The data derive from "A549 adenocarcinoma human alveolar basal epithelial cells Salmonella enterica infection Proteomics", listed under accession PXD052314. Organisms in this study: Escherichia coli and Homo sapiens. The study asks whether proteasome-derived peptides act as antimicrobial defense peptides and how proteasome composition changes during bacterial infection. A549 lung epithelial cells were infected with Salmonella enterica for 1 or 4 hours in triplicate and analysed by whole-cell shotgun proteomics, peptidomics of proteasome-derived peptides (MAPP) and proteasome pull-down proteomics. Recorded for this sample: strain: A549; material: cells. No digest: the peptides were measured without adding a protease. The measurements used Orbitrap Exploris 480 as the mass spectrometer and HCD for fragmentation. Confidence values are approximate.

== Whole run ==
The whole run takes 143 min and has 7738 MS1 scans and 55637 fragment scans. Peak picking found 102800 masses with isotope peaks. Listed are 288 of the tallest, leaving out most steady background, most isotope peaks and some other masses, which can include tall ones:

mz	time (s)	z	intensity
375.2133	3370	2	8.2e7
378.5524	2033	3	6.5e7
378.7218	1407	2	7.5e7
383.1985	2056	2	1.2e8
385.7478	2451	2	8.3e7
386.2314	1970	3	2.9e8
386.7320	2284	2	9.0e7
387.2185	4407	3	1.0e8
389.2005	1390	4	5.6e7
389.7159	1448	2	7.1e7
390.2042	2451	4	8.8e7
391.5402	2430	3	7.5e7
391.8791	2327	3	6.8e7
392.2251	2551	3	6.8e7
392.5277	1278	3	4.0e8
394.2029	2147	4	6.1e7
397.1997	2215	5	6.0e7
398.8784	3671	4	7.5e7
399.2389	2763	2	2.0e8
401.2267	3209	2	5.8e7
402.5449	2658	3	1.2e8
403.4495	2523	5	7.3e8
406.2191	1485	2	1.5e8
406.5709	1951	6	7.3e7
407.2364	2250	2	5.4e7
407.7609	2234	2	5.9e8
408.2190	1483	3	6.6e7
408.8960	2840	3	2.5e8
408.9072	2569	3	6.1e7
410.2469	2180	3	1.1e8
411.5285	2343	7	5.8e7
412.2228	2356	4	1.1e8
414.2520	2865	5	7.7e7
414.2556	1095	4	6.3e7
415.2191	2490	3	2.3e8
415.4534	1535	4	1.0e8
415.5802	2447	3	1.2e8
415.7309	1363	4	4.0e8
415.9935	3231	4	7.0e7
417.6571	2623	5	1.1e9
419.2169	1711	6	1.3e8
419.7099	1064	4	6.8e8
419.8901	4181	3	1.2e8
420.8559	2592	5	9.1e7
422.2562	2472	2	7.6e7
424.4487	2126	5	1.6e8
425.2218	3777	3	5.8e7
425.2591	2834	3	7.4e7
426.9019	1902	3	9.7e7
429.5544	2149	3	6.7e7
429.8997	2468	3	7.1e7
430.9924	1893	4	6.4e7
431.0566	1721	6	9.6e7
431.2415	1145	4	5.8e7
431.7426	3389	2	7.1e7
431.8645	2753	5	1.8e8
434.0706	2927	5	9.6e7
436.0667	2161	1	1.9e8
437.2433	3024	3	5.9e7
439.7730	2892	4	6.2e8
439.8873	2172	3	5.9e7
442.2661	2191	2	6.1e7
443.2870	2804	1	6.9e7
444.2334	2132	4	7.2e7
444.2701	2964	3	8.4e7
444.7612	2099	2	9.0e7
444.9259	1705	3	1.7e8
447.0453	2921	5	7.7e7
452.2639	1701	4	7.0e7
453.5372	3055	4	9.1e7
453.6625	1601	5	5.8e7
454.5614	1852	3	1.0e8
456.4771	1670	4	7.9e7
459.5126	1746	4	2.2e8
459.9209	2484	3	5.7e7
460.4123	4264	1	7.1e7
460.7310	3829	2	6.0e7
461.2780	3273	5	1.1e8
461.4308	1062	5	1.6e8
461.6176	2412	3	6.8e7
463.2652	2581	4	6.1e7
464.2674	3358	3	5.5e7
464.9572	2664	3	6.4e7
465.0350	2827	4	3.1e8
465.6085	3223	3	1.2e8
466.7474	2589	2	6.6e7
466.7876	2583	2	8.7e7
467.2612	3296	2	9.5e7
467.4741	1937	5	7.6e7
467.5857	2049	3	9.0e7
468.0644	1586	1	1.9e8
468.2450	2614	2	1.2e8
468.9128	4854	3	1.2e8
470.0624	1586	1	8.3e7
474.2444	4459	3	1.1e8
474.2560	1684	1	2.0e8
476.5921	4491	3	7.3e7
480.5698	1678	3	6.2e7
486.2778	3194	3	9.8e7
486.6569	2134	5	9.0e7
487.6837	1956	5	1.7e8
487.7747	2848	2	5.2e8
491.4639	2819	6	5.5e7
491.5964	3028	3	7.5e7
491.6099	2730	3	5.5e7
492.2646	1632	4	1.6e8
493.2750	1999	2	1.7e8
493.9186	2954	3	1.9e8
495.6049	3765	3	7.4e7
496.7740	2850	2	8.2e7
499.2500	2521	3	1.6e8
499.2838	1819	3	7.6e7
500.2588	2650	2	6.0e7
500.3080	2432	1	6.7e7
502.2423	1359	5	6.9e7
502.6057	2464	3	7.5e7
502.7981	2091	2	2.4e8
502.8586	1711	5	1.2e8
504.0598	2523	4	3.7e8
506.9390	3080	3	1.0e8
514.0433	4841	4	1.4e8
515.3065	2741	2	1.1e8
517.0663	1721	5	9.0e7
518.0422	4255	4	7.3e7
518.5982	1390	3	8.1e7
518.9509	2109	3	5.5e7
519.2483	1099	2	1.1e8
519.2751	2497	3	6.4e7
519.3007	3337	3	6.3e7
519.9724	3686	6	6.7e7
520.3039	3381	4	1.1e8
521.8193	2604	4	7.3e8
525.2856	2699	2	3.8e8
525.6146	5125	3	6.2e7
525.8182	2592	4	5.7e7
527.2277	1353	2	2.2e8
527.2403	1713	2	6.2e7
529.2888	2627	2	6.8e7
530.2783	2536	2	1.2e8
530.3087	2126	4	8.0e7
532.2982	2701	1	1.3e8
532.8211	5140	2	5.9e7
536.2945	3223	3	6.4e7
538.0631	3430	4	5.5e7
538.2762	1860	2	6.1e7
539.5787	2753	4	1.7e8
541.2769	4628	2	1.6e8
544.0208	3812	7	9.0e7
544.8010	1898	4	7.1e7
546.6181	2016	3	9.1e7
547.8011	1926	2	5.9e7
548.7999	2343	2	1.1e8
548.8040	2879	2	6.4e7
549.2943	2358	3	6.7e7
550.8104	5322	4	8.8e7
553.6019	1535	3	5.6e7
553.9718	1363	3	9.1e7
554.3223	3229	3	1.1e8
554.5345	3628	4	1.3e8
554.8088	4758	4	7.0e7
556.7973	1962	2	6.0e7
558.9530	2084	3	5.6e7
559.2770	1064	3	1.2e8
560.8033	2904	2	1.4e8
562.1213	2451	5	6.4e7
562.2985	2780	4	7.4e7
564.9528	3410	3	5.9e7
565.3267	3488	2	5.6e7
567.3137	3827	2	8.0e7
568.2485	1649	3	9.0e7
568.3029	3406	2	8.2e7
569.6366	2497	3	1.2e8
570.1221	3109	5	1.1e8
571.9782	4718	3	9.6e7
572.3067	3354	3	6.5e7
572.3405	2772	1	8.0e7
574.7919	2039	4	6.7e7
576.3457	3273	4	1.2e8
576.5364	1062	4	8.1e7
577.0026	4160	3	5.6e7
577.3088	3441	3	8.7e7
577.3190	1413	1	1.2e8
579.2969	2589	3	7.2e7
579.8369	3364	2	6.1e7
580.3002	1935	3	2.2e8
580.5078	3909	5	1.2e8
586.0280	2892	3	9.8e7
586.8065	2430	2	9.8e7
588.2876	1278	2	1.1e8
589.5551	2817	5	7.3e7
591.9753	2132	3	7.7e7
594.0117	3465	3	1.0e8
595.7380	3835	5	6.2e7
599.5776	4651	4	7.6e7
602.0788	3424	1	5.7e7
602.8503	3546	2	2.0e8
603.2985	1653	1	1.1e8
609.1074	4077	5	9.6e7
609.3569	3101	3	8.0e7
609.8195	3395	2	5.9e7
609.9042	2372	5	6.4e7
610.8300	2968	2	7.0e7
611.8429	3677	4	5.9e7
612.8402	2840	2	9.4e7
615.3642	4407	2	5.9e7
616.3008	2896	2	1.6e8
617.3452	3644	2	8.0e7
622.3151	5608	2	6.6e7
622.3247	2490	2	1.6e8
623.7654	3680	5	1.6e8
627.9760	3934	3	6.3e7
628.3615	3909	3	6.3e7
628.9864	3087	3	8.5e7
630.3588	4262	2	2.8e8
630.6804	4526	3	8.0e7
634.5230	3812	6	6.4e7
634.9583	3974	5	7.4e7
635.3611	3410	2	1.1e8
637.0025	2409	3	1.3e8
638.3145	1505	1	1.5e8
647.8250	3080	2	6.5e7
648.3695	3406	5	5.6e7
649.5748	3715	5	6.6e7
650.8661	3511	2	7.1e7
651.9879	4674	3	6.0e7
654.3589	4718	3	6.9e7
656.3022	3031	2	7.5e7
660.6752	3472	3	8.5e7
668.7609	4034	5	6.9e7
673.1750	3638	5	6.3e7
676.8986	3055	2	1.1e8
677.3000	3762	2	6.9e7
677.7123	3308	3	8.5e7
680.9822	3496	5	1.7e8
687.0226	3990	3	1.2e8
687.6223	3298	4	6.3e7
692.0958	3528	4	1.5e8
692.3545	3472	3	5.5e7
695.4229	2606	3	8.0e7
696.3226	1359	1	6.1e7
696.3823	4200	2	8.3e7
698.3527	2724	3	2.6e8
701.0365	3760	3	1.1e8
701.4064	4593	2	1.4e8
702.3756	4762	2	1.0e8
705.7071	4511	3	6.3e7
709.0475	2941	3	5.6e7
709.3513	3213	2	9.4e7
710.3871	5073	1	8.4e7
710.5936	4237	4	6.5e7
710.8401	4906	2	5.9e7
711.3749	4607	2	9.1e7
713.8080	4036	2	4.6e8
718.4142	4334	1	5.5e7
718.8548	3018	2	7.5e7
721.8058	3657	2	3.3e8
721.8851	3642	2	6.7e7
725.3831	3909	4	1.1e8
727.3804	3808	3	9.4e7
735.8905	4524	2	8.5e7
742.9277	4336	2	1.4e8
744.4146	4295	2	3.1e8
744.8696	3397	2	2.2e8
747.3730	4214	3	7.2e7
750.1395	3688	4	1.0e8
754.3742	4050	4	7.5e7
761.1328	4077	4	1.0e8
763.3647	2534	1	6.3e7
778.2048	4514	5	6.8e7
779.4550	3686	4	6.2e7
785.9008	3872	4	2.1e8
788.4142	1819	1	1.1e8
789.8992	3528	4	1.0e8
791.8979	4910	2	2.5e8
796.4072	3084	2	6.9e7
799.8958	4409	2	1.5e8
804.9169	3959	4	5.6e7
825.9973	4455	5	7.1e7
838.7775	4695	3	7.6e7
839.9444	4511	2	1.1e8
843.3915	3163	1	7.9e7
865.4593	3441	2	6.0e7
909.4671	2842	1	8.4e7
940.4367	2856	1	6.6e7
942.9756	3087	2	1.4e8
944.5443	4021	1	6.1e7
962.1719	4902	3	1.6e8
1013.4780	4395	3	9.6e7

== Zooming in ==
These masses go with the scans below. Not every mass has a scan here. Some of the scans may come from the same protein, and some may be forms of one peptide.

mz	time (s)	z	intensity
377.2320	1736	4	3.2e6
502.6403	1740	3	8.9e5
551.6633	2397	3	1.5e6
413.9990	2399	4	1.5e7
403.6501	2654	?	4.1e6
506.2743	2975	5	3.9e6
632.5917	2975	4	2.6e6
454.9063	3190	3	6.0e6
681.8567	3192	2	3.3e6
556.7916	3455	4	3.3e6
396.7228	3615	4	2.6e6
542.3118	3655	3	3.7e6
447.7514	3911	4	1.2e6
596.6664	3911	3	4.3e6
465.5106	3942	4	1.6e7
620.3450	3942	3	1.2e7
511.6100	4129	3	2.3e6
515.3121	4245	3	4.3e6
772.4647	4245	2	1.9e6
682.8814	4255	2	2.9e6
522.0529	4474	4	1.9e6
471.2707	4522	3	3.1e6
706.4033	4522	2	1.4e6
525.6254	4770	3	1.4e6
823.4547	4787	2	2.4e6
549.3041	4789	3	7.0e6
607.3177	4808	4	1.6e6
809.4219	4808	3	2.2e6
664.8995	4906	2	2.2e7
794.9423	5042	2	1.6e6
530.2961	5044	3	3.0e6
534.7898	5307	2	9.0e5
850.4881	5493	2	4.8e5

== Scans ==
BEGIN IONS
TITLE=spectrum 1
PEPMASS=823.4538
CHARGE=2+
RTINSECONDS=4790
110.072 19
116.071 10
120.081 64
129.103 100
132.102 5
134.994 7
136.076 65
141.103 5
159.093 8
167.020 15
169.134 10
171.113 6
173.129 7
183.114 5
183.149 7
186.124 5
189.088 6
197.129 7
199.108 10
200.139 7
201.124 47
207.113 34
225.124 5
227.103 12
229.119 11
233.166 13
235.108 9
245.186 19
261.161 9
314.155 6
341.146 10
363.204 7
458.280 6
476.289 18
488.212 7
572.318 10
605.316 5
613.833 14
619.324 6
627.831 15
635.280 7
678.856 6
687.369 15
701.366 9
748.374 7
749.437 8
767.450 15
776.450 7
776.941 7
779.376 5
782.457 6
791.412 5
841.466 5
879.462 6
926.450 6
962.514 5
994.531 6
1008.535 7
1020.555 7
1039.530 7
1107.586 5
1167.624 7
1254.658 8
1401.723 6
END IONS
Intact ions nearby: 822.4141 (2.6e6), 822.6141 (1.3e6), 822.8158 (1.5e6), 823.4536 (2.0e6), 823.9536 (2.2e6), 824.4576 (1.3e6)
What it could be:
1. AYKIKYPENFFLL (prob. 0.99)
Source protein: Serine/threonine-protein phosphatase PP1-alpha catalytic subunit (PPP1CA, P62136) (or a close relative)
Annotation: imm. Y = 136.076 | imm. F = 120.081 | a2 = 207.113 | y2 = 245.186 | b4 = 476.289 | b6 = 767.450 | b10++ = 627.831 | PEN internal = 341.146 | b2 = 235.108 | b11++ = 701.366 | b6-H2O = 749.437 | b10 = 1254.658 | PENF internal = 488.212 | PENFF internal = 635.280 | b3 = 363.204 | y7 = 879.462 | b4-H2O = 458.280 | b11 = 1401.723 | b10-NH3++ = 619.324 | b9 = 1107.586 | y1 = 132.102

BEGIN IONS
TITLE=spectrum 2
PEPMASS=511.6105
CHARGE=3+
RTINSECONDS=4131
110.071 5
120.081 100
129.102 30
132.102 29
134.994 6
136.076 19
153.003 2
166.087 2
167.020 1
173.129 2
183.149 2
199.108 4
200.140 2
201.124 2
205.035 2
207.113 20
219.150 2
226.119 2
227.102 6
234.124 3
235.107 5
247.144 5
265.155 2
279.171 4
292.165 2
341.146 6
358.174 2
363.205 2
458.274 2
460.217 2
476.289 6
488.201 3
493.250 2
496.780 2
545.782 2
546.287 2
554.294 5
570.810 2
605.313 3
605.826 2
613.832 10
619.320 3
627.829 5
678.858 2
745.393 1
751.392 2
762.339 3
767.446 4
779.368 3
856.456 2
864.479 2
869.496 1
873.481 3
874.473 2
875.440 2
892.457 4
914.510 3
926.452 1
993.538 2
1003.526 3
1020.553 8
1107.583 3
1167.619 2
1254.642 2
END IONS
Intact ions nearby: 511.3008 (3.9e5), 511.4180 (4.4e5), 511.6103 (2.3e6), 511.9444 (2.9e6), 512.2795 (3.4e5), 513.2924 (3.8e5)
Against scan 1, this peptide measures about 113.08 Da lighter. The peaks in common include that scan's b2, b3, b4, b6, b9, b10, b10++ and y1.
What it could be:
1. AYKIKYPENFFL (prob. 0.99)
Source protein: Serine/threonine-protein phosphatase PP1-alpha catalytic subunit (PPP1CA, P62136) (or a close relative)
Annotation: imm. F = 120.081 | y1 = 132.102 | a2 = 207.113 | imm. Y = 136.076 | PE internal = 227.102 | b4 = 476.289 | PEN internal = 341.146 | b10++ = 627.829 | b2 = 235.107 | b9++ = 554.294 | b6 = 767.446 | y2 = 279.171 | PE-CO internal = 199.108 | b10-NH3++ = 619.320 | b9 = 1107.583 | b10 = 1254.642 | b9-NH3++ isotope = 546.287 | b4-H2O = 458.274 | YK internal = 292.165 | b8 = 993.538 | b9-NH3++ = 545.782 | b3 = 363.205

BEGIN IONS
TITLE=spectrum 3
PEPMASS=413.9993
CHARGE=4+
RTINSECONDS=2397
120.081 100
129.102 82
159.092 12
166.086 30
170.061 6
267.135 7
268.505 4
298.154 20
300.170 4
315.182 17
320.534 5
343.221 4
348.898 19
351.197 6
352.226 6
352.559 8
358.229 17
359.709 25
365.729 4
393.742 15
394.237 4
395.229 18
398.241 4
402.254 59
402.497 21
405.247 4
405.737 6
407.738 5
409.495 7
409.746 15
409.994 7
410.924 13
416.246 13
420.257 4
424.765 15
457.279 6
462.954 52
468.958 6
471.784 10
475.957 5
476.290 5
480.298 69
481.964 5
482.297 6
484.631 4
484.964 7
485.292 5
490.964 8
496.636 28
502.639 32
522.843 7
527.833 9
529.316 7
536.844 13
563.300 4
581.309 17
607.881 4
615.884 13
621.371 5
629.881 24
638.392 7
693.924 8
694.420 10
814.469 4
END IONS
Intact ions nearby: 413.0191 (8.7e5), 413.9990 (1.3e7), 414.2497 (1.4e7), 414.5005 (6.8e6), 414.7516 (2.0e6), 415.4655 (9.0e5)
What it could be:
1. KRRYNIKLWKTF (prob. 0.99)
Source protein: Serine/threonine-protein phosphatase PP1-alpha catalytic subunit (PPP1CA, P62136) (or a close relative)
Annotation: imm. F = 120.081 | b7++ = 480.298 | b10+++ = 462.954 | y1 = 166.086 | b11+++ = 496.636 | b5++ = 359.709 | b9++ = 629.881 | y3 = 395.229 | WK internal = 315.182 | b8+++ = 358.229 | y4 = 581.309 | precursor-NH3++++ = 409.746 | b8++ = 536.844 | imm. W = 159.092 | b7-NH3++ = 471.784 | b10++ isotope = 694.420 | b8-H2O++ = 527.833 | b10++ = 693.924 | precursor-NH3++++ isotope = 409.994 | y2 = 267.135 | LWKT internal = 529.316 | precursor-H2O++++ = 409.495 | b5-NH3++ = 351.197 | b6-NH3++ = 407.738 | b7+++ = 320.534 | b9-NH3++ = 621.371 | b9+++ = 420.257 | b6-NH3 = 814.469 | LW internal = 300.170 | y4-H2O = 563.300

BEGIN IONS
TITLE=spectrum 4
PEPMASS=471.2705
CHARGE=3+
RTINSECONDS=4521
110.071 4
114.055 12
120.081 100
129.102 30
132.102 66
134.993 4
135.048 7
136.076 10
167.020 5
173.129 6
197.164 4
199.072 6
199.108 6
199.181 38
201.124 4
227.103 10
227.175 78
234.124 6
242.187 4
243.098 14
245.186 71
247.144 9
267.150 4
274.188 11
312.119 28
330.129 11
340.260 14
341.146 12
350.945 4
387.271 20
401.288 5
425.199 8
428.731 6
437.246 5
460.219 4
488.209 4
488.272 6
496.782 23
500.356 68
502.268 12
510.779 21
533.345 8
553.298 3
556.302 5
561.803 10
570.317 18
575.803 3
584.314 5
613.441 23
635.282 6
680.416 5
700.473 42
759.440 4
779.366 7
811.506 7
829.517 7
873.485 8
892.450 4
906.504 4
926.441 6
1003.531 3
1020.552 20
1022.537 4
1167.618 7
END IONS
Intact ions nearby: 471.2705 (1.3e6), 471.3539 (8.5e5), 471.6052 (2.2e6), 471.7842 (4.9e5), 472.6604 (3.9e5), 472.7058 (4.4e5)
Against scan 1, the neutral mass is about 234.10 Da lighter. Shared peaks include scan 1's y1 and y2. Shifted by that mass, divided by the ion's charge: that scan's b4 to 242.187 (b2 here), b6 to 533.345 (b4 here), b9 to 873.485 (b7 here), b10 to 1020.552 (b8 here), b10++ to 510.779 (b8++ here).
What it could be:
1. KIKYPENFFLL (prob. 0.99)
Source protein: Serine/threonine-protein phosphatase PP1-alpha catalytic subunit (PPP1CA, P62136) (or a close relative)
Annotation: imm. F = 120.081 | y2-H2O = 227.175 | y2 = 245.186 | y1 = 132.102 | b8++ = 510.779 | b8 = 1020.552 | b8-NH3++ = 502.268 | PEN internal = 341.146 | imm. Y = 136.076 | b7 = 873.485 | b4 = 533.345 | b9 = 1167.618 | b7-NH3++ = 428.731 | PENFF internal = 635.282 | b7++ = 437.246 | b9++ = 584.314 | b6 = 759.440 | b2 = 242.187 | b8-NH3 = 1003.531 | b9-NH3++ = 575.803

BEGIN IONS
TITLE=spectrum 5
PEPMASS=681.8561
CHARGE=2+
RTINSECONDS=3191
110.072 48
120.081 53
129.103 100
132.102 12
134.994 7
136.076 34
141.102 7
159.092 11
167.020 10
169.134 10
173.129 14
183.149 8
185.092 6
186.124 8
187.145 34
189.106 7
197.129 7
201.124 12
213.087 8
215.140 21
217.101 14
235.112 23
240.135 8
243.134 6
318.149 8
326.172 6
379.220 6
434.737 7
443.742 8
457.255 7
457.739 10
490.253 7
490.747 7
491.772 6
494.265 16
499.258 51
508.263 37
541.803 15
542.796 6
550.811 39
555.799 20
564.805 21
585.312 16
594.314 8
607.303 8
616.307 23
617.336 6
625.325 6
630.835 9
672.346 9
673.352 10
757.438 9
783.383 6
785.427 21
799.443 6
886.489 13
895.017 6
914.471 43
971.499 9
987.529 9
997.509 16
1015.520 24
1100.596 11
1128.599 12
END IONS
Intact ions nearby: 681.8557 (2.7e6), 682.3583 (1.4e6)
What it could be:
1. DRGKQSLETICL (prob. 0.99)
Source protein: Serine/threonine-protein phosphatase PP1-alpha catalytic subunit (PPP1CA, P62136) (or a close relative)
Annotation: b9-H2O++ = 499.258 | b8 = 914.471 | b9++ = 508.263 | b9 = 1015.520 | b11++ = 616.307 | y2 = 235.112 | b7 = 785.427 | b10++ = 564.805 | b10-H2O++ = 555.799 | b9-H2O = 997.509 | b5 = 585.312 | y2-H2O = 217.101 | y1 = 132.102 | b10 = 1128.599 | precursor-NH3++ = 673.352 | b8++ = 457.739 | b6 = 672.346 | a7 = 757.438 | a9 = 987.529 | b11-H2O++ = 607.303 | TIC internal = 318.149 | b4 = 457.255

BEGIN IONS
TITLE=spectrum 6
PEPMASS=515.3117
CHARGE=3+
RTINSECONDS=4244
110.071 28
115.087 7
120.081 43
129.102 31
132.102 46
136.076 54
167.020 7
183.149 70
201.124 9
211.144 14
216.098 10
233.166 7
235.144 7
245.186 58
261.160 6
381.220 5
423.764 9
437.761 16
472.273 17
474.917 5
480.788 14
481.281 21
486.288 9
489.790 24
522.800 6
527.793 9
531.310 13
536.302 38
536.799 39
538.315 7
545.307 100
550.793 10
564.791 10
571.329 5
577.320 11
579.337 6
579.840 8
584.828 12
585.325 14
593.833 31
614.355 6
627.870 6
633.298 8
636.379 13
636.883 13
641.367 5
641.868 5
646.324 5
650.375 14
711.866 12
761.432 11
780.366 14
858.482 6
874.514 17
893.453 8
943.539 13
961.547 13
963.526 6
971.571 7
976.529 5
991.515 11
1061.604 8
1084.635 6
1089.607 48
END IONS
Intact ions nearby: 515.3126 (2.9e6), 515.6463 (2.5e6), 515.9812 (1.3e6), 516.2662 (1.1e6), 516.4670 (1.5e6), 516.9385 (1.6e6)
What it could be:
1. KSREIFLSQPILL (prob. 0.99)
Source protein: Serine/threonine-protein phosphatase PP1-alpha catalytic subunit (PPP1CA, P62136) (or a close relative)
Annotation: b9++ = 545.307 | PI-CO internal = 183.149 | y2 = 245.186 | b9 = 1089.607 | y1 = 132.102 | imm. F = 120.081 | b9-NH3++ = 536.799 | b9-H2O++ = 536.302 | b10++ = 593.833 | b8++ = 481.281 | b8-H2O++ = 472.273 | b7 = 874.514 | b7++ = 437.761 | b10-NH3++ = 585.325 | PI internal = 211.144 | b11++ = 650.375 | b8 = 961.547 | b8-H2O = 943.539 | b10-H2O++ = 584.828 | b6 = 761.432 | SQ internal = 216.098 | LS internal = 201.124 | a9 = 1061.604 | IF-CO internal = 233.166 | IF internal = 261.160 | b11-NH3++ = 641.868 | b6++ = 381.220 | b11-H2O++ = 641.367

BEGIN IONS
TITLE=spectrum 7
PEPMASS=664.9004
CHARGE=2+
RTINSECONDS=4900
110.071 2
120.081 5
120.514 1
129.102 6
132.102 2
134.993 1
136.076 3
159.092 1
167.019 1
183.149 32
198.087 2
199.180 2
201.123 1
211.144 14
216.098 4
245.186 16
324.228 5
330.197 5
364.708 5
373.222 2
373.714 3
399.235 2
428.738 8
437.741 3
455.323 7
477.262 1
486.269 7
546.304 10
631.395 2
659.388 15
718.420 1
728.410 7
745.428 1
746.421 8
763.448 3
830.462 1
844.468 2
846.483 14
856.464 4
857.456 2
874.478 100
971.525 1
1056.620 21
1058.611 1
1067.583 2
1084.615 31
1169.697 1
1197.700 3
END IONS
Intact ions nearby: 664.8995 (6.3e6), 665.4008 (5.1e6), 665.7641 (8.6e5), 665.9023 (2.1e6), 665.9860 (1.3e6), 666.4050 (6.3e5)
Relative to scan 6, this peptide measures about 215.13 Da lighter. Recurring here: scan 6's y1 and y2. Moved by the same mass, divided by the ion's charge: that scan's b6 to 546.304 (b4 here), b7 to 659.388 (b5 here), b7++ to 330.197 (b5++ here), b8 to 746.421 (b6 here), b8++ to 373.714 (b6++ here).
What it could be:
1. REIFLSQPILL (prob. 0.99)
Source protein: Serine/threonine-protein phosphatase PP1-alpha catalytic subunit (PPP1CA, P62136) (or a close relative)
Annotation: b7 = 874.478 | PI-CO internal = 183.149 | b9 = 1084.615 | a9 = 1056.620 | y2 = 245.186 | b5 = 659.388 | a7 = 846.483 | PI internal = 211.144 | b4 = 546.304 | b6 = 746.421 | b7-H2O++ = 428.738 | b6-H2O = 728.410 | y4 = 455.323 | b8++ = 486.269 | imm. F = 120.081 | b5++ = 330.197 | PIL internal = 324.228 | b6-H2O++ = 364.708 | SQ internal = 216.098 | b7-H2O = 856.464 | b6++ = 373.714 | b10 = 1197.700 | b7++ = 437.741 | y1 = 132.102 | b7-NH3 = 857.456 | a5 = 631.395 | SQ-H2O internal = 198.087 | b3 = 399.235 | b9-NH3 = 1067.583 | a6 = 718.420 | b8 = 971.525 | LS internal = 201.123 | a10 = 1169.697 | b8-H2O++ = 477.262

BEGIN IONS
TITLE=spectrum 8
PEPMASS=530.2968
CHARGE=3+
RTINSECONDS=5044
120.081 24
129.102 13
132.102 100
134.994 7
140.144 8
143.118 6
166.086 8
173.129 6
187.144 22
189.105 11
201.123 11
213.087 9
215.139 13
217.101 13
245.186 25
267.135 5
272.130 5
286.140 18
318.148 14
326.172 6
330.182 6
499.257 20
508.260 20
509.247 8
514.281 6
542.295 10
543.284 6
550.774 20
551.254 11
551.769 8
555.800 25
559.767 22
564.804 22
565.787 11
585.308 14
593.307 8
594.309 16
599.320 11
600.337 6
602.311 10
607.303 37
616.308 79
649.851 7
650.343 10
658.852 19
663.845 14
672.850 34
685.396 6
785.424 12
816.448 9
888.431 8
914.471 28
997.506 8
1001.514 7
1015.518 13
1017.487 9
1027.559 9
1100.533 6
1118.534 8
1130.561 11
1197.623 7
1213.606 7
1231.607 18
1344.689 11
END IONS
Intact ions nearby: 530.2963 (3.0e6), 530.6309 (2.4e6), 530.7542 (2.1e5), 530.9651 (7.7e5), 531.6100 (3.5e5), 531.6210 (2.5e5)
Compared with scan 5, this peptide measures about 226.17 Da heavier. The peaks in common include that scan's b5, b7, b8, b9, b9++, b10++, b11++ and y1.
What it could be:
1. DRGKQSLETICLLL (prob. 0.99)
Source protein: Serine/threonine-protein phosphatase PP1-alpha catalytic subunit (PPP1CA, P62136) (or a close relative)
Annotation: y1 = 132.102 | b11++ = 616.308 | b11-H2O++ = 607.303 | b12++ = 672.850 | b8 = 914.471 | y2 = 245.186 | b10-H2O++ = 555.800 | TI-CO internal = 187.144 | b10++ = 564.804 | b9++ = 508.260 | b9-H2O++ = 499.257 | b11 = 1231.607 | b5 = 585.308 | b12-H2O++ = 663.845 | TIC internal = 318.148 | IC internal = 217.101 | TI internal = 215.139 | b9 = 1015.518 | b7 = 785.424 | SL internal = 201.123 | IC-CO internal = 189.105 | b12 = 1344.689 | b9-H2O = 997.506 | b11-H2O = 1213.606 | SL-CO internal = 173.129 | ICL internal = 330.182

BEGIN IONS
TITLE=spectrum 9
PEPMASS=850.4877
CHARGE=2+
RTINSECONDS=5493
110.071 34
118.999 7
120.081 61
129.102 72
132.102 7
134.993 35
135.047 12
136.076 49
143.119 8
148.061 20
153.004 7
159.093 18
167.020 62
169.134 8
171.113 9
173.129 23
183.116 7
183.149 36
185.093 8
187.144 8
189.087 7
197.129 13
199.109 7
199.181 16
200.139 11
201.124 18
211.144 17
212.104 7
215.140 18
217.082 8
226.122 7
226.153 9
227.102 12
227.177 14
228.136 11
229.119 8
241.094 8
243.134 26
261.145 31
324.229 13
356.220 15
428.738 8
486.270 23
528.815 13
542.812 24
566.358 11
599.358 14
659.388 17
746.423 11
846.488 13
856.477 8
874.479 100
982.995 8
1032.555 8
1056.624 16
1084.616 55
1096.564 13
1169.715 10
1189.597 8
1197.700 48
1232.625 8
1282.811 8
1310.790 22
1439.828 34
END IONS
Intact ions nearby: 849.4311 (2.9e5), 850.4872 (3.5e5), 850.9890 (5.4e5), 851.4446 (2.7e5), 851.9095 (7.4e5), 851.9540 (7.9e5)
Relative to scan 7, this peptide measures about 371.17 Da heavier. The peaks in common include scan 7's b5, b6, b7, b8++, b9 and b10.
What it could be:
1. REIFLSQPILLELE (prob. 0.98)
Source protein: Serine/threonine-protein phosphatase PP1-alpha catalytic subunit (PPP1CA, P62136) (or a close relative)
Annotation: b7 = 874.479 | imm. F = 120.081 | b9 = 1084.616 | b10 = 1197.700 | PI-CO internal = 183.149 | b12 = 1439.828 | y2 = 261.145 | y2-H2O = 243.134 | b9++ = 542.812 | b8++ = 486.270 | LS-CO internal = 173.129 | b11 = 1310.790 | y1 = 148.061 | LS internal = 201.124 | b5 = 659.388 | PI internal = 211.144 | IL-CO internal = 199.181 | a9 = 1056.624 | LLE internal = 356.220 | b10++ = 599.358 | IL internal = 227.177 | a7 = 846.488 | PIL internal = 324.229 | b6 = 746.423 | PILLE internal = 566.358 | b7-H2O = 856.477 | b7-H2O++ = 428.738

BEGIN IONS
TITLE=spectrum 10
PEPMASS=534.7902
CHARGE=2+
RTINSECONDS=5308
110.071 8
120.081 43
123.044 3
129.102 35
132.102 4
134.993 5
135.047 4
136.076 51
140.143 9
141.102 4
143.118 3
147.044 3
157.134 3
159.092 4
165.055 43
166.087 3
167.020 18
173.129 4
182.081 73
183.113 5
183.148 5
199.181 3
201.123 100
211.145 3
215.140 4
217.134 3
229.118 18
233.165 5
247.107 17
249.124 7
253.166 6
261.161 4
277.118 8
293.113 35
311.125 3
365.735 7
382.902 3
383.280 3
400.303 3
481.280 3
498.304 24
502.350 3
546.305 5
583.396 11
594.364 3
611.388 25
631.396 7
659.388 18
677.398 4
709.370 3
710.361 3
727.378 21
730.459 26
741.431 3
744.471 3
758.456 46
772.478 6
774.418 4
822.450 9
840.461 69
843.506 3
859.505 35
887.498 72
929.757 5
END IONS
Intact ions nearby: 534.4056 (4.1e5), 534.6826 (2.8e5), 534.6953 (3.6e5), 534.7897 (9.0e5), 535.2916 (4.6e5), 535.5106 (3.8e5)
What it could be:
1. DLLRLFEY (prob. 0.99)
Source protein: Serine/threonine-protein phosphatase PP1-alpha catalytic subunit (PPP1CA, P62136) (or a close relative)
Annotation: a2 = 201.123 | y1 = 182.081 | b7 = 887.498 | y6 = 840.461 | imm. Y = 136.076 | b6 = 758.456 | imm. F = 120.081 | a7 = 859.505 | y2-H2O = 293.113 | a6 = 730.459 | b5 = 611.388 | b4 = 498.304 | y5 = 727.378 | b2 = 229.118 | a5 = 583.396 | y6-H2O = 822.450 | FE internal = 277.118 | FE-CO internal = 249.124 | LF-CO internal = 233.165 | RLFE internal = 546.305 | LF internal = 261.161 | y5-H2O = 709.370 | b6-NH3 = 741.431 | y2 = 311.125 | LLR internal = 383.280 | b5-NH3 = 594.364 | b4-NH3 = 481.280

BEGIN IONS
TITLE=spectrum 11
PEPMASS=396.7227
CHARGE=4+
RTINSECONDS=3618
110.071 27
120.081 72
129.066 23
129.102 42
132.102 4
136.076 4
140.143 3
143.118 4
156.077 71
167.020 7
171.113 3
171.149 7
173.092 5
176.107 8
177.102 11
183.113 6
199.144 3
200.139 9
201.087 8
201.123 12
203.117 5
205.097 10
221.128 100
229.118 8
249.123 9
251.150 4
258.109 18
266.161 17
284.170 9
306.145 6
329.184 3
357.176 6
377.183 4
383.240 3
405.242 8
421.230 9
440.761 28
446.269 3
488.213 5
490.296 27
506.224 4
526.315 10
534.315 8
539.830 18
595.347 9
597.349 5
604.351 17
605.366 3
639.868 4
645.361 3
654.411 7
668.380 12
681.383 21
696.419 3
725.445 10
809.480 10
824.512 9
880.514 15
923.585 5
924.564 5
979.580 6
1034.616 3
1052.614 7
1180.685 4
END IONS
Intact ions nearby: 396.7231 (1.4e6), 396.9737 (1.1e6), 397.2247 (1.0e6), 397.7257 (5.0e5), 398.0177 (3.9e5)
What it could be:
1. TFGAEVVAKFLHKH (prob. 0.99)
Source protein: Serine/threonine-protein phosphatase PP1-alpha catalytic subunit (PPP1CA, P62136) (or a close relative)
Annotation: a2 = 221.128 | imm. F = 120.081 | y1 = 156.077 | y7++ = 440.761 | y8++ = 490.296 | imm. H = 110.071 | GA internal = 129.066 | y5 = 681.383 | y9++ = 539.830 | GAE internal = 258.109 | y2-H2O = 266.161 | y10++ = 604.351 | y7 = 880.514 | EV-CO internal = 201.123 | y12++ = 668.380 | FG-CO internal = 177.102 | KFLH internal = 526.315 | y6 = 809.480 | FG internal = 205.097 | y3 = 421.230 | y10-H2O++ = 595.347 | y2 = 284.170 | b2 = 249.123 | AK internal = 200.139 | AE internal = 201.087 | EV internal = 229.118 | y6++ = 405.242 | y4 = 534.315 | VV-CO internal = 171.149 | y8 = 979.580 | b3 = 306.145 | GAEV internal = 357.176 | AE-CO internal = 173.092 | b5-H2O = 488.213 | LH internal = 251.150 | b4 = 377.183 | y11++ = 639.868 | VA-CO internal = 143.118 | b5 = 506.224 | VV internal = 199.144 | VA internal = 171.113

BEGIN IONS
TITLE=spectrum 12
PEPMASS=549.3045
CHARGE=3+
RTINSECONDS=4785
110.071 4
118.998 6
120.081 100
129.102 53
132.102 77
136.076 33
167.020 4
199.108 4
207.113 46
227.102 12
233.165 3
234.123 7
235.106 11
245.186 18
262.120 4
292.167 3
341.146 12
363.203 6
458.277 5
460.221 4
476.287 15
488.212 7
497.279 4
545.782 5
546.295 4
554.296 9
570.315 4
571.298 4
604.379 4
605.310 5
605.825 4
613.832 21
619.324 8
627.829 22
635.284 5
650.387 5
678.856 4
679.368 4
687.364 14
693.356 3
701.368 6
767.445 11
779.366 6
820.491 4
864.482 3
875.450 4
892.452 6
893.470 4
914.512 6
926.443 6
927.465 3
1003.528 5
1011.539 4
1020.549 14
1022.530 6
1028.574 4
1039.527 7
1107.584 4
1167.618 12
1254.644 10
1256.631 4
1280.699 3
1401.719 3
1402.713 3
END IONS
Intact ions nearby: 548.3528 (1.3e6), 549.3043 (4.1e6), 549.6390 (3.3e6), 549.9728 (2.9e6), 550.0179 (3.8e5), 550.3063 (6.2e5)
Same neutral mass as scan 1, at another charge and at about the same time. Shared peaks include that scan's b6, b9, b10, b10++, b11, b11++, y1 and y2.
What it could be:
1. AYKIKYPENFFLL (prob. 0.99)
Source protein: Serine/threonine-protein phosphatase PP1-alpha catalytic subunit (PPP1CA, P62136) (or a close relative)
Annotation: imm. F = 120.081 | y1 = 132.102 | a2 = 207.113 | imm. Y = 136.076 | b10++ = 627.829 | y2 = 245.186 | b4 = 476.287 | PEN internal = 341.146 | PE internal = 227.102 | b2 = 235.106 | b6 = 767.445 | b10 = 1254.644 | b9++ = 554.296 | PENF internal = 488.212 | NF-CO internal = 234.123 | b3 = 363.203 | b11++ = 701.368 | b4-H2O = 458.277 | PENFF internal = 635.284 | b9-NH3++ = 545.782 | NF internal = 262.120 | b8++ = 497.279 | b9 = 1107.584 | PE-CO internal = 199.108 | b5 = 604.379 | b11 isotope = 1402.713 | b11 = 1401.719 | YK internal = 292.167

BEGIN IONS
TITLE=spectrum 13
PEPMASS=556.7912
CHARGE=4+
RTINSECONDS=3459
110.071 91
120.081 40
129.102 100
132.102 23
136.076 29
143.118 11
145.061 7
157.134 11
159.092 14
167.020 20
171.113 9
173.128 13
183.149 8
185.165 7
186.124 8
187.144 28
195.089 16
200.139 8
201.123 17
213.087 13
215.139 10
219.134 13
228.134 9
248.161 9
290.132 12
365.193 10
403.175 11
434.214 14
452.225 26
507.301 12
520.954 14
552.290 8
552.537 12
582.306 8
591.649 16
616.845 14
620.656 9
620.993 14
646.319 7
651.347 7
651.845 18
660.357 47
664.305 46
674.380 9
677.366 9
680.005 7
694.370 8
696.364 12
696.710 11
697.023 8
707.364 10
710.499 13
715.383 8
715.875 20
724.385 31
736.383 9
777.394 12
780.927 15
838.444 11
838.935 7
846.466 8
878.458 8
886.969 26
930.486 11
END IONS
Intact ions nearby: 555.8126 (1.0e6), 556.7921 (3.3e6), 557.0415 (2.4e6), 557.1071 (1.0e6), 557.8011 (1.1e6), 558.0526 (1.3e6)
What it could be:
1. HGGLSPDLQSMEQIRRIMR (prob. 0.99)
Source protein: Serine/threonine-protein phosphatase PP1-alpha catalytic subunit (PPP1CA, P62136) (or a close relative)
Annotation: imm. H = 110.071 | y10++ = 660.357 | b7 = 664.305 | y11++ = 724.385 | y14++ = 886.969 | b5 = 452.225 | y11-NH3++ = 715.875 | y10-NH3++ = 651.845 | LS internal = 201.123 | b2 = 195.089 | y14+++ = 591.649 | y12++ = 780.927 | y9++ = 616.845 | y12+++ = 520.954 | b5-H2O = 434.214 | y15+++ isotope = 620.993 | LS-CO internal = 173.128 | PD internal = 213.087 | y18+++ = 696.364 | b8 = 777.394 | precursor-NH3++++ = 552.537 | y13++ = 838.444 | y15++ = 930.486 | GL-CO internal = 143.118 | b4 = 365.193 | GL internal = 171.113 | GGL internal = 228.134 | y17+++ = 677.366 | y15+++ = 620.656 | precursor-H2O++++ = 552.290 | y11-H2O++ = 715.383 | y14-NH3++ = 878.458 | y10-H2O++ = 651.347

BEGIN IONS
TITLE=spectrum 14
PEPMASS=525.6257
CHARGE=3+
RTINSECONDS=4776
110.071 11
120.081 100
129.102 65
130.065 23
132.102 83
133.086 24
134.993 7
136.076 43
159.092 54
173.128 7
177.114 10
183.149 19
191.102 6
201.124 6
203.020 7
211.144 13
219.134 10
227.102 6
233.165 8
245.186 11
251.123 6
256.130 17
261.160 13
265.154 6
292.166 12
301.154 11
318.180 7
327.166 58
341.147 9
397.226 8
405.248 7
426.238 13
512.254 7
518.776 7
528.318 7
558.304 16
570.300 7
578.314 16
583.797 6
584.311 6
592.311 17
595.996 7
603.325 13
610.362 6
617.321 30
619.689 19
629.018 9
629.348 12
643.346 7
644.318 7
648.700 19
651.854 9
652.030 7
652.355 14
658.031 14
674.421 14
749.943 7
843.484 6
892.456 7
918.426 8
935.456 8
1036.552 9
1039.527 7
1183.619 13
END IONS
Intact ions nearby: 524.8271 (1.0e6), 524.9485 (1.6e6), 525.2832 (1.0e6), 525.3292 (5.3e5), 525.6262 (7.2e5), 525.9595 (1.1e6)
Relative to scan 12, the neutral mass is about 71.04 Da lighter. Recurring here: scan 12's y1 and y2. Shifted by that mass, divided by the ion's charge: that scan's b3 to 292.166 (b2 here), b4 to 405.248 (b3 here), b9 to 1036.552 (b8 here), b9++ to 518.776 (b8++ here), b10 to 1183.619 (b9 here).
What it could be:
1. YKIKYPENFFLL (prob. 0.99)
Source protein: Serine/threonine-protein phosphatase PP1-alpha catalytic subunit (PPP1CA, P62136) (or a close relative)
Annotation: imm. F = 120.081 | y1 = 132.102 | imm. Y = 136.076 | b9++ = 592.311 | b9 = 1183.619 | b2 = 292.166 | y2 = 245.186 | PEN internal = 341.147 | b8 = 1036.552 | b3 = 405.248 | b8++ = 518.776 | b9-NH3++ = 583.797

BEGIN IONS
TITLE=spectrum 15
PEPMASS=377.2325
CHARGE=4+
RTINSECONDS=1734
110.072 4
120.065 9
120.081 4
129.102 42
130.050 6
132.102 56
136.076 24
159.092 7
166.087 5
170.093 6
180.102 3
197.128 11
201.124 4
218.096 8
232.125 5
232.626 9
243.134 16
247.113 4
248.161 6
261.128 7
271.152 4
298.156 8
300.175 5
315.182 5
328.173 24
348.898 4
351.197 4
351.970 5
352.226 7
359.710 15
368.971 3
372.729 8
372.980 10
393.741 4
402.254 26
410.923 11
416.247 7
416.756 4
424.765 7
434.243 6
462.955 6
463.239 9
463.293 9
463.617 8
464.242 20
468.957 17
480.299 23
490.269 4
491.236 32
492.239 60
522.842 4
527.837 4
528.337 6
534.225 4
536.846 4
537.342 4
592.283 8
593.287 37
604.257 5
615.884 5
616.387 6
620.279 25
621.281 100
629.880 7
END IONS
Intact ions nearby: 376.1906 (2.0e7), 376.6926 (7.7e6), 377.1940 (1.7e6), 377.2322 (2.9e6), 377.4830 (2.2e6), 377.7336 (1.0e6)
Compared with scan 3, this peptide measures about 147.07 Da lighter. Shared peaks include that scan's b5++, b7++, b8++, b9++ and b10+++. Shifted by that mass: that scan's y2 to 120.065 (y1 here), y3 to 248.161 (y2 here), y4 to 434.243 (y3 here).
What it could be:
1. KRRYNIKLWKT (prob. 0.99)
Source protein: Serine/threonine-protein phosphatase PP1-alpha catalytic subunit (PPP1CA, P62136) (or a close relative)
Annotation: imm. Y = 136.076 | b7++ = 480.299 | b5++ = 359.710 | precursor-NH3++++ = 372.980 | y1 = 120.065 | b10+++ isotope = 463.293 | precursor-H2O++++ = 372.729 | b9++ = 629.880 | b6++ = 416.247 | imm. W = 159.092 | b10+++ = 462.955 | y3 = 434.243 | b8-NH3++ = 528.337 | y2 = 248.161 | b8-H2O++ = 527.837 | b5-NH3++ = 351.197 | b8++ = 536.846

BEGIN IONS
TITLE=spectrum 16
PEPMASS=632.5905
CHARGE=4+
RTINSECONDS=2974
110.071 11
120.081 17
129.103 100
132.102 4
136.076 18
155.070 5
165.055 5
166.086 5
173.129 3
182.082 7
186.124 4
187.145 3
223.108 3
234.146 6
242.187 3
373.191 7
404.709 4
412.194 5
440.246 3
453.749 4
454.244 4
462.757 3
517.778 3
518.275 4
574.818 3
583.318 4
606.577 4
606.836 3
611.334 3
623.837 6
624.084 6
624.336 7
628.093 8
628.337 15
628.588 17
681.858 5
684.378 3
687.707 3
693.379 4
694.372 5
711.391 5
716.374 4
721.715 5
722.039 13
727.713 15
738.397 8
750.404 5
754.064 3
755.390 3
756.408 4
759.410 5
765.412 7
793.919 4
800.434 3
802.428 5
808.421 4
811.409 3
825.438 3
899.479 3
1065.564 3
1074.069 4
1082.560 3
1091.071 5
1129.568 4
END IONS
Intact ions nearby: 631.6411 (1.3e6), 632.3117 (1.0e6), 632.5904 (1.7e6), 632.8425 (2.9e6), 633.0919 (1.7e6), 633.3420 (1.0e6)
What it could be:
1. QGSRPGKNVQLTENEIRGLCLKS (prob. 0.90)
Source protein: Serine/threonine-protein phosphatase PP1-alpha catalytic subunit (PPP1CA, P62136)
Annotation: precursor-NH3++++ isotope = 628.588 | precursor-NH3++++ = 628.337 | b20+++ = 727.713 | y13++ = 738.397 | precursor-H2O++++ = 628.093 | b21+++ = 765.412 | y2 = 234.146 | y7-NH3 = 759.410 | y12++ = 681.858 | b20++ = 1091.071 | b7 = 711.391 | b4-NH3 = 412.194 | y14++ = 802.428 | b7-NH3 = 694.372 | y14-NH3++ = 793.919 | b19+++ = 693.379 | b10-NH3++ = 518.275 | b9-NH3++ = 454.244 | b11++ = 583.318 | b8-NH3 = 808.421 | b9-H2O++ = 453.749 | b8-NH3++ = 404.709 | b11-NH3++ = 574.818 | b8 = 825.438 | b14++ = 755.390 | b10-H2O++ = 517.778 | b20-NH3++ = 1082.560 | b9++ = 462.757 | b15-NH3++ = 811.409 | y22+++ = 800.434

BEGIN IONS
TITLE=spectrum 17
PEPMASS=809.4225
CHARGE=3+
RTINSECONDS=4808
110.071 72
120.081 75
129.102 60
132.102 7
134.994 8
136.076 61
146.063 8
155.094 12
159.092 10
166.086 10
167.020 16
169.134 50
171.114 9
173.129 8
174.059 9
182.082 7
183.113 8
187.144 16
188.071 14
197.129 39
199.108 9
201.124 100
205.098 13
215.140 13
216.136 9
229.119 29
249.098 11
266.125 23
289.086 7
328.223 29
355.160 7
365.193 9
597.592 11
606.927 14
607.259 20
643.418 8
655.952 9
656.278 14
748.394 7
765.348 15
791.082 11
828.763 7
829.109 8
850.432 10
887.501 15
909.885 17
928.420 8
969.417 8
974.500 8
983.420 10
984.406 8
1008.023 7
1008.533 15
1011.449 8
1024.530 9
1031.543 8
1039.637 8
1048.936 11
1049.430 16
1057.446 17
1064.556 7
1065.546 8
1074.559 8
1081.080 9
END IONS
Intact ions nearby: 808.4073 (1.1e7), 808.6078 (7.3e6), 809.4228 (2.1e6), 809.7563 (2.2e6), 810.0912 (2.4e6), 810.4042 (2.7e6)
What it could be:
1. HQVVEDGYEFFAKRQLVTLF (prob. 0.90)
Source protein: Serine/threonine-protein phosphatase PP1-alpha catalytic subunit (PPP1CA, P62136) (or a close relative)
Annotation: imm. F = 120.081 | imm. H = 110.071 | imm. Y = 136.076 | b2 = 266.125 | b9 = 1057.446 | b7 = 765.348 | b2-NH3 = 249.098 | y1 = 166.086 | y18++ = 1081.080 | b3 = 365.193 | b8 = 928.420 | b18++ = 1074.559 | y17++ = 1031.543 | b16++ = 974.500 | b18-H2O++ = 1065.546

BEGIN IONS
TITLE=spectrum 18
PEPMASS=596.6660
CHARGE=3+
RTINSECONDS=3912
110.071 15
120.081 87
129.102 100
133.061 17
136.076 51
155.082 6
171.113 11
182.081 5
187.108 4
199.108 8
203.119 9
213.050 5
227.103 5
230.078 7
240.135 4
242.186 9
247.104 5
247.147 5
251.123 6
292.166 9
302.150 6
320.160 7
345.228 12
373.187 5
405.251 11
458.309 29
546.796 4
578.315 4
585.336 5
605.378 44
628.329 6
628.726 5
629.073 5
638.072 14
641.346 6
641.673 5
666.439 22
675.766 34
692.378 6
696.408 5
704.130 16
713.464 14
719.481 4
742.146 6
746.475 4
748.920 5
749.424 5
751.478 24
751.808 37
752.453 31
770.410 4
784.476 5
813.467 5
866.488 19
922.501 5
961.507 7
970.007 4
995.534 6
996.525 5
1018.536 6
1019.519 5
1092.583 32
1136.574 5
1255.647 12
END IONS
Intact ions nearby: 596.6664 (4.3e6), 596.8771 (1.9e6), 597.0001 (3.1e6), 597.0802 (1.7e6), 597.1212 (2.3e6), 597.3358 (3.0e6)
Relative to scan 14, the neutral mass is about 213.12 Da heavier. The peaks in common include scan 14's b2 and b3. Shifted by that mass: scan 14's y1 to 345.228 (y3 here), y2 to 458.309 (y4 here).
What it could be:
1. YKIKYPENFFLLRG (prob. 0.98)
Source protein: Serine/threonine-protein phosphatase PP1-alpha catalytic subunit (PPP1CA, P62136) (or a close relative)
Annotation: imm. F = 120.081 | imm. Y = 136.076 | y5 = 605.378 | y9 = 1092.583 | y6 = 752.453 | y4 = 458.309 | y7 = 866.488 | y10 = 1255.647 | y3 = 345.228 | b3 = 405.251 | b2 = 292.166 | KI internal = 242.186 | PE-CO internal = 199.108 | y10++ = 628.329 | b8-H2O = 1018.536 | y8 = 995.534 | y11++ = 692.378 | b8-NH3 = 1019.519 | b5 = 696.408 | y12++ isotope = 749.424 | y12++ = 748.920 | b7 = 922.501 | PE internal = 227.103 | y9++ = 546.796 | b12-NH3++ = 770.410

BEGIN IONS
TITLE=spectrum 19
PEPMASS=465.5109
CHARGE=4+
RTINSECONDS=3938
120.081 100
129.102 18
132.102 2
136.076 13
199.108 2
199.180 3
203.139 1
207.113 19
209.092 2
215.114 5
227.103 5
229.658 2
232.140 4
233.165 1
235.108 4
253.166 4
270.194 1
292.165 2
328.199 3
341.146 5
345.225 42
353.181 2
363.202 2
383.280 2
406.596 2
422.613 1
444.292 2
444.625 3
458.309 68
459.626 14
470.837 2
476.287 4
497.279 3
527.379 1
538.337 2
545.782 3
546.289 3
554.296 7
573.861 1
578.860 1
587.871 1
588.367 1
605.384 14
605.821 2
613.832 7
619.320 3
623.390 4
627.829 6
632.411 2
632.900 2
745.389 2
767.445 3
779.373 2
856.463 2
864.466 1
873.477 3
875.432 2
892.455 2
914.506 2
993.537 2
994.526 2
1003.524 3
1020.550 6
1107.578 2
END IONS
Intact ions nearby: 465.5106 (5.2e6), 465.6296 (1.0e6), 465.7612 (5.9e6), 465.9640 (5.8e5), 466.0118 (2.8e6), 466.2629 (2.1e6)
Against scan 18, the neutral mass is about 71.04 Da heavier. Shared peaks include that scan's y3 and y4. Shifted by that mass: that scan's b2 to 363.202 (b3 here), b3 to 476.287 (b4 here), b5 to 767.445 (b6 here), b7 to 993.537 (b8 here).
What it could be:
1. AYKIKYPENFFLLRG (prob. 0.99)
Source protein: Serine/threonine-protein phosphatase PP1-alpha catalytic subunit (PPP1CA, P62136) (or a close relative)
Annotation: imm. F = 120.081 | y4 = 458.309 | y3 = 345.225 | a2 = 207.113 | imm. Y = 136.076 | b9++ = 554.296 | b10++ = 627.829 | y2-NH3 = 215.114 | PE internal = 227.103 | PEN internal = 341.146 | b4 = 476.287 | b2 = 235.108 | y2 = 232.140 | b9-NH3++ isotope = 546.289 | y3-NH3 = 328.199 | b9-NH3++ = 545.782 | b6 = 767.445 | b10-NH3++ = 619.320 | b8++ = 497.279 | b9 = 1107.578 | PE-CO internal = 199.108 | y4++ = 229.658 | PE-H2O internal = 209.092 | b8 = 993.537 | b3 = 363.202 | YK internal = 292.165 | LR internal = 270.194

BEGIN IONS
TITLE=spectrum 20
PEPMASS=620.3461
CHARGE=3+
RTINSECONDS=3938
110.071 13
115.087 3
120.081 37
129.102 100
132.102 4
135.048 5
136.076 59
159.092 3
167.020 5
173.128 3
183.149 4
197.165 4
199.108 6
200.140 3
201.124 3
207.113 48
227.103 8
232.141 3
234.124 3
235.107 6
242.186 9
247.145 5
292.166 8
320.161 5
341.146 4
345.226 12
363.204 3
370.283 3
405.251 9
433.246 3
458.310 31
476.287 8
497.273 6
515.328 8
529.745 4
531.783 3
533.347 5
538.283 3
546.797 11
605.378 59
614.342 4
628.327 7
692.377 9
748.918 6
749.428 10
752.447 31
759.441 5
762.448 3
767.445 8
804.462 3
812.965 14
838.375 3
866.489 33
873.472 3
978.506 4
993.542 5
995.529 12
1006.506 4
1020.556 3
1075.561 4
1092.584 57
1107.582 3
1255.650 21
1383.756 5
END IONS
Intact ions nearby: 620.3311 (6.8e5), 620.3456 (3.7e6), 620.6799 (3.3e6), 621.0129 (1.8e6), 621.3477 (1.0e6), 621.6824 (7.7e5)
Same neutral mass as scan 19, at another charge and at about the same time. The peaks in common include scan 19's b4, b6, b8, b8++, b9, y2, y3 and y4.
What it could be:
1. AYKIKYPENFFLLRG (prob. 0.99)
Source protein: Serine/threonine-protein phosphatase PP1-alpha catalytic subunit (PPP1CA, P62136) (or a close relative)
Annotation: imm. Y = 136.076 | y5 = 605.378 | y9 = 1092.584 | a2 = 207.113 | imm. F = 120.081 | y7 = 866.489 | y4 = 458.310 | y6 = 752.447 | y10 = 1255.650 | y13++ = 812.965 | y8 = 995.529 | y3 = 345.226 | y9++ = 546.797 | y11++ = 692.377 | KI internal = 242.186 | YKI internal = 405.251 | b4 = 476.287 | YK internal = 292.166 | b6 = 767.445 | PE internal = 227.103 | y10++ = 628.327 | y12++ = 748.918 | b2 = 235.107 | b8++ = 497.273 | PE-CO internal = 199.108 | YKIK internal = 533.347 | b8 = 993.542 | y11 = 1383.756 | PEN internal = 341.146 | y9-NH3 = 1075.561 | y8-NH3 = 978.506 | precursor-H2O+++ = 614.342 | y2 = 232.141 | KIK internal = 370.283 | b9 = 1107.582 | y9-NH3++ = 538.283 | b3 = 363.204

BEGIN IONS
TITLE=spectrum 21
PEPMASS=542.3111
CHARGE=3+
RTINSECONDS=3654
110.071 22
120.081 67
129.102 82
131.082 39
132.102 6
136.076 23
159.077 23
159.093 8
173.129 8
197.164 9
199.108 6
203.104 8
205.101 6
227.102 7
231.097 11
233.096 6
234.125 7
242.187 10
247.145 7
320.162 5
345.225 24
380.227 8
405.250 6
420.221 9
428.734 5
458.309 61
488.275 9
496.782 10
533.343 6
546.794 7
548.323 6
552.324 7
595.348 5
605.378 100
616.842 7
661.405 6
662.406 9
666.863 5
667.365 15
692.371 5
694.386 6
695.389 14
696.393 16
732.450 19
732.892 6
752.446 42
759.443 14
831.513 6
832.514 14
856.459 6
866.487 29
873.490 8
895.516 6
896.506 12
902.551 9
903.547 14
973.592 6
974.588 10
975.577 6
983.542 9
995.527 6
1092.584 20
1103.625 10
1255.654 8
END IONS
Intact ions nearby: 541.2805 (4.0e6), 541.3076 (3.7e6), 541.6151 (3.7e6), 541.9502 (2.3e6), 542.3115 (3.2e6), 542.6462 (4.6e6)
Relative to scan 18, the neutral mass is about 163.06 Da lighter. The peaks in common include that scan's y5, y6, y7, y8, y9, y9++, y10 and y11++. Moved by the same mass: that scan's b3 to 242.187 (b2 here), b5 to 533.343 (b4 here), b7 to 759.443 (b6 here).
What it could be:
1. KIKYPENFFLLRG (prob. 0.99)
Source protein: Serine/threonine-protein phosphatase PP1-alpha catalytic subunit (PPP1CA, P62136) (or a close relative)
Annotation: y5 = 605.378 | imm. F = 120.081 | y4 = 458.309 | y6 = 752.446 | y7 = 866.487 | y3 = 345.225 | imm. Y = 136.076 | y9 = 1092.584 | b6 = 759.443 | b2 = 242.187 | y10 = 1255.654 | b6++ = 380.227 | b7 = 873.490 | PE internal = 227.102 | y9++ = 546.794 | y8 = 995.527 | b7-NH3 = 856.459 | IKY internal = 405.250 | PE-CO internal = 199.108 | b4 = 533.343 | y11++ = 692.371 | b7-NH3++ = 428.734

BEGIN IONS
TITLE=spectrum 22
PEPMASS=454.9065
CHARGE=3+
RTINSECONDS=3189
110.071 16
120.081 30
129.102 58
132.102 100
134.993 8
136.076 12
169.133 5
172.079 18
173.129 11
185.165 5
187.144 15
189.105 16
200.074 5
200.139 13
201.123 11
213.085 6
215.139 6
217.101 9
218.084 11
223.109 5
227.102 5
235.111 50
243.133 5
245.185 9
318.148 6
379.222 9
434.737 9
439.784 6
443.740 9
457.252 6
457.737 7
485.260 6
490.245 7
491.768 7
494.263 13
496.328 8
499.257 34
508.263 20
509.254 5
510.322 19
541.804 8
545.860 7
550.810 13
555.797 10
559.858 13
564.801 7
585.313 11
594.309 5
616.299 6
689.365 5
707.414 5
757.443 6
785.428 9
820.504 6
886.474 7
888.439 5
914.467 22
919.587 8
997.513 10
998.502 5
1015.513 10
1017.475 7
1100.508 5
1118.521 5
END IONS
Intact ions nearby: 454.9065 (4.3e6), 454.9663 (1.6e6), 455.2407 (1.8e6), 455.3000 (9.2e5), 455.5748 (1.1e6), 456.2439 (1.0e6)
Same neutral mass as scan 5, at another charge and at about the same time. Shared peaks include that scan's b8, b8++, b9, b9++, b10++, b11++, y1 and y2.
What it could be:
1. DRGKQSLETICL (prob. 0.99)
Source protein: Serine/threonine-protein phosphatase PP1-alpha catalytic subunit (PPP1CA, P62136) (or a close relative)
Annotation: y1 = 132.102 | y2 = 235.111 | b9-H2O++ = 499.257 | b8 = 914.467 | b9++ = 508.263 | b5 = 585.313 | b9-H2O = 997.513 | b9 = 1015.513 | b10-H2O++ = 555.797 | b7 = 785.428 | y2-H2O = 217.101 | b8++ = 457.737 | b10++ = 564.801 | a8 = 886.474 | b11++ = 616.299 | TIC internal = 318.148 | b4 = 457.252 | b9-NH3 = 998.502 | y8-H2O = 888.439

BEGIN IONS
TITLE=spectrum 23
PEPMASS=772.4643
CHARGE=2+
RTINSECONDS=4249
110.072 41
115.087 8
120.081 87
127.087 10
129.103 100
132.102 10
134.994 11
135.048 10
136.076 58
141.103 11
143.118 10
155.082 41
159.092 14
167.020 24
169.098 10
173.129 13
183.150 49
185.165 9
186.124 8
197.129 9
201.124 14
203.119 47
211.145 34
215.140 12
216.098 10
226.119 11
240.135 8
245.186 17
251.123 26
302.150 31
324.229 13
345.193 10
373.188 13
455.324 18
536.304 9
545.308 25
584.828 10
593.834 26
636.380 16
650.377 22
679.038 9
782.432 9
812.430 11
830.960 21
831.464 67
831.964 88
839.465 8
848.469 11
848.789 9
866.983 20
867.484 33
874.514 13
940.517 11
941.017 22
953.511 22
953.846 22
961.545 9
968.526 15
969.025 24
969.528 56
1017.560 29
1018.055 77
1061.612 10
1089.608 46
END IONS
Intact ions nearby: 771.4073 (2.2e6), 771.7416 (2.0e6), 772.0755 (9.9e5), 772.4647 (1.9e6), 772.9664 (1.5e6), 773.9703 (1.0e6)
The same neutral mass as scan 6, in a different charge state and at about the same time. Recurring here: scan 6's b7, b8, b9, b9++, b10++, b11++, y1 and y2.
What it could be:
1. KSREIFLSQPILL (prob. 0.99)
Source protein: Serine/threonine-protein phosphatase PP1-alpha catalytic subunit (PPP1CA, P62136) (or a close relative)
Annotation: imm. F = 120.081 | b9 = 1089.608 | b10++ = 593.834 | b9++ = 545.308 | b11++ = 650.377 | y4 = 455.324 | y2 = 245.186 | b7 = 874.514 | b10-H2O++ = 584.828 | y1 = 132.102 | a9 = 1061.612 | b9-H2O++ = 536.304 | b8 = 961.545

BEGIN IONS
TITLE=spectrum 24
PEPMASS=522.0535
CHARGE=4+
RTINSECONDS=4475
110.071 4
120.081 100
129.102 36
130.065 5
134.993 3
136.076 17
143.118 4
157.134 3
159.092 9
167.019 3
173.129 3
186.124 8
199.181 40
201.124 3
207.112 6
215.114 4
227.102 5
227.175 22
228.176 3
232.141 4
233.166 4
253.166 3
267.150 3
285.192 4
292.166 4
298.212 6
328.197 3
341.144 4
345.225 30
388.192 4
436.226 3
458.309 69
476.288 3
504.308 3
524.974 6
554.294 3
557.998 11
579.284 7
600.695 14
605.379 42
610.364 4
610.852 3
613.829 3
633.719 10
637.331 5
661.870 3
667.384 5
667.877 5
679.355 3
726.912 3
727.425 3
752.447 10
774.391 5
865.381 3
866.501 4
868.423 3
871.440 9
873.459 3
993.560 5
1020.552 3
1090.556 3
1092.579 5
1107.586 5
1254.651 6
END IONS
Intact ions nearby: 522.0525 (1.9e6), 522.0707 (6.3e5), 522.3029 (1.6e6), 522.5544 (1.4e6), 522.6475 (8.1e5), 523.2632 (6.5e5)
Relative to scan 20, this peptide measures about 226.17 Da heavier. Shared peaks include scan 20's y2, y3, y4, y5, y6, y7 and y9. Moved by the same mass, divided by the ion's charge: that scan's b8++ to 610.364 (b10++ here).
What it could be:
1. LLAYKIKYPENFFLLRG (prob. 0.99)
Source protein: Serine/threonine-protein phosphatase PP1-alpha catalytic subunit (PPP1CA, P62136) (or a close relative)
Annotation: imm. F = 120.081 | y4 = 458.309 | y5 = 605.379 | a2 = 199.181 | y3 = 345.225 | b2 = 227.175 | imm. Y = 136.076 | y6 = 752.447 | b3 = 298.212 | b11++ = 667.384 | y9 = 1092.579 | PE internal = 227.102 | y2 = 232.141 | y2-NH3 = 215.114 | PEN internal = 341.144 | y7 = 866.501 | b10++ = 610.364 | YK internal = 292.166 | y3-NH3 = 328.197 | LAYK internal = 476.288

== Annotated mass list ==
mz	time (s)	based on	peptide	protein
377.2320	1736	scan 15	KRRYNIKLWKT	PPP1CA (or a close relative)
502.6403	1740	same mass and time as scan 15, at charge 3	KRRYNIKLWKT	PPP1CA (or a close relative)
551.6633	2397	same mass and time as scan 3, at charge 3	KRRYNIKLWKTF	PPP1CA (or a close relative)
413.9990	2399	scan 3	KRRYNIKLWKTF	PPP1CA (or a close relative)
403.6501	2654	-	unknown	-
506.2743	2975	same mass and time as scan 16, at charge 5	QGSRPGKNVQLTENEIRGLCLKS	PPP1CA
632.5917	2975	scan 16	QGSRPGKNVQLTENEIRGLCLKS	PPP1CA
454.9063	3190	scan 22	DRGKQSLETICL	PPP1CA (or a close relative)
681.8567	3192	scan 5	DRGKQSLETICL	PPP1CA (or a close relative)
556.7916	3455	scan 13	HGGLSPDLQSMEQIRRIMR	PPP1CA (or a close relative)
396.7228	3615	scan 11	TFGAEVVAKFLHKH	PPP1CA (or a close relative)
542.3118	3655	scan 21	KIKYPENFFLLRG	PPP1CA (or a close relative)
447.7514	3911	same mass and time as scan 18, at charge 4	YKIKYPENFFLLRG	PPP1CA (or a close relative)
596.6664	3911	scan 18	YKIKYPENFFLLRG	PPP1CA (or a close relative)
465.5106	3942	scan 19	AYKIKYPENFFLLRG	PPP1CA (or a close relative)
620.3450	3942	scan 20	AYKIKYPENFFLLRG	PPP1CA (or a close relative)
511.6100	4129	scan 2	AYKIKYPENFFL	PPP1CA (or a close relative)
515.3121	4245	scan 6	KSREIFLSQPILL	PPP1CA (or a close relative)
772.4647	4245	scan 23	KSREIFLSQPILL	PPP1CA (or a close relative)
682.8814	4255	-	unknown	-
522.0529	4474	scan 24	LLAYKIKYPENFFLLRG	PPP1CA (or a close relative)
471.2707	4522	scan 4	KIKYPENFFLL	PPP1CA (or a close relative)
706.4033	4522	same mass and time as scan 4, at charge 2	KIKYPENFFLL	PPP1CA (or a close relative)
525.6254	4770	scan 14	YKIKYPENFFLL	PPP1CA (or a close relative)
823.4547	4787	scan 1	AYKIKYPENFFLL	PPP1CA (or a close relative)
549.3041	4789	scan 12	AYKIKYPENFFLL	PPP1CA (or a close relative)
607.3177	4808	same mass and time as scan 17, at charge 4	HQVVEDGYEFFAKRQLVTLF	PPP1CA (or a close relative)
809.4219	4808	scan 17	HQVVEDGYEFFAKRQLVTLF	PPP1CA (or a close relative)
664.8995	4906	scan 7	REIFLSQPILL	PPP1CA (or a close relative)
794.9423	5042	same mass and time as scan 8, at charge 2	DRGKQSLETICLLL	PPP1CA (or a close relative)
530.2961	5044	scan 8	DRGKQSLETICLLL	PPP1CA (or a close relative)
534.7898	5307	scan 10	DLLRLFEY	PPP1CA (or a close relative)
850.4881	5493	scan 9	REIFLSQPILLELE	PPP1CA (or a close relative)

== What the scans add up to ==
- Scans 1, 2, 3, 4, 5, 6, 7, 8, 9, 10, 11, 12, 13, 14, 15, 16, 17, 18, 19, 20, 21, 22, 23 and 24: 20 peptides of Serine/threonine-protein phosphatase PP1-alpha catalytic subunit (PPP1CA, P62136). These scans cover residues 20-56, 71-78, 95-123, 141-152, 173-191, 226-239 and 248-267 of its 330 residues. 19 of the peptides could also come from a close relative.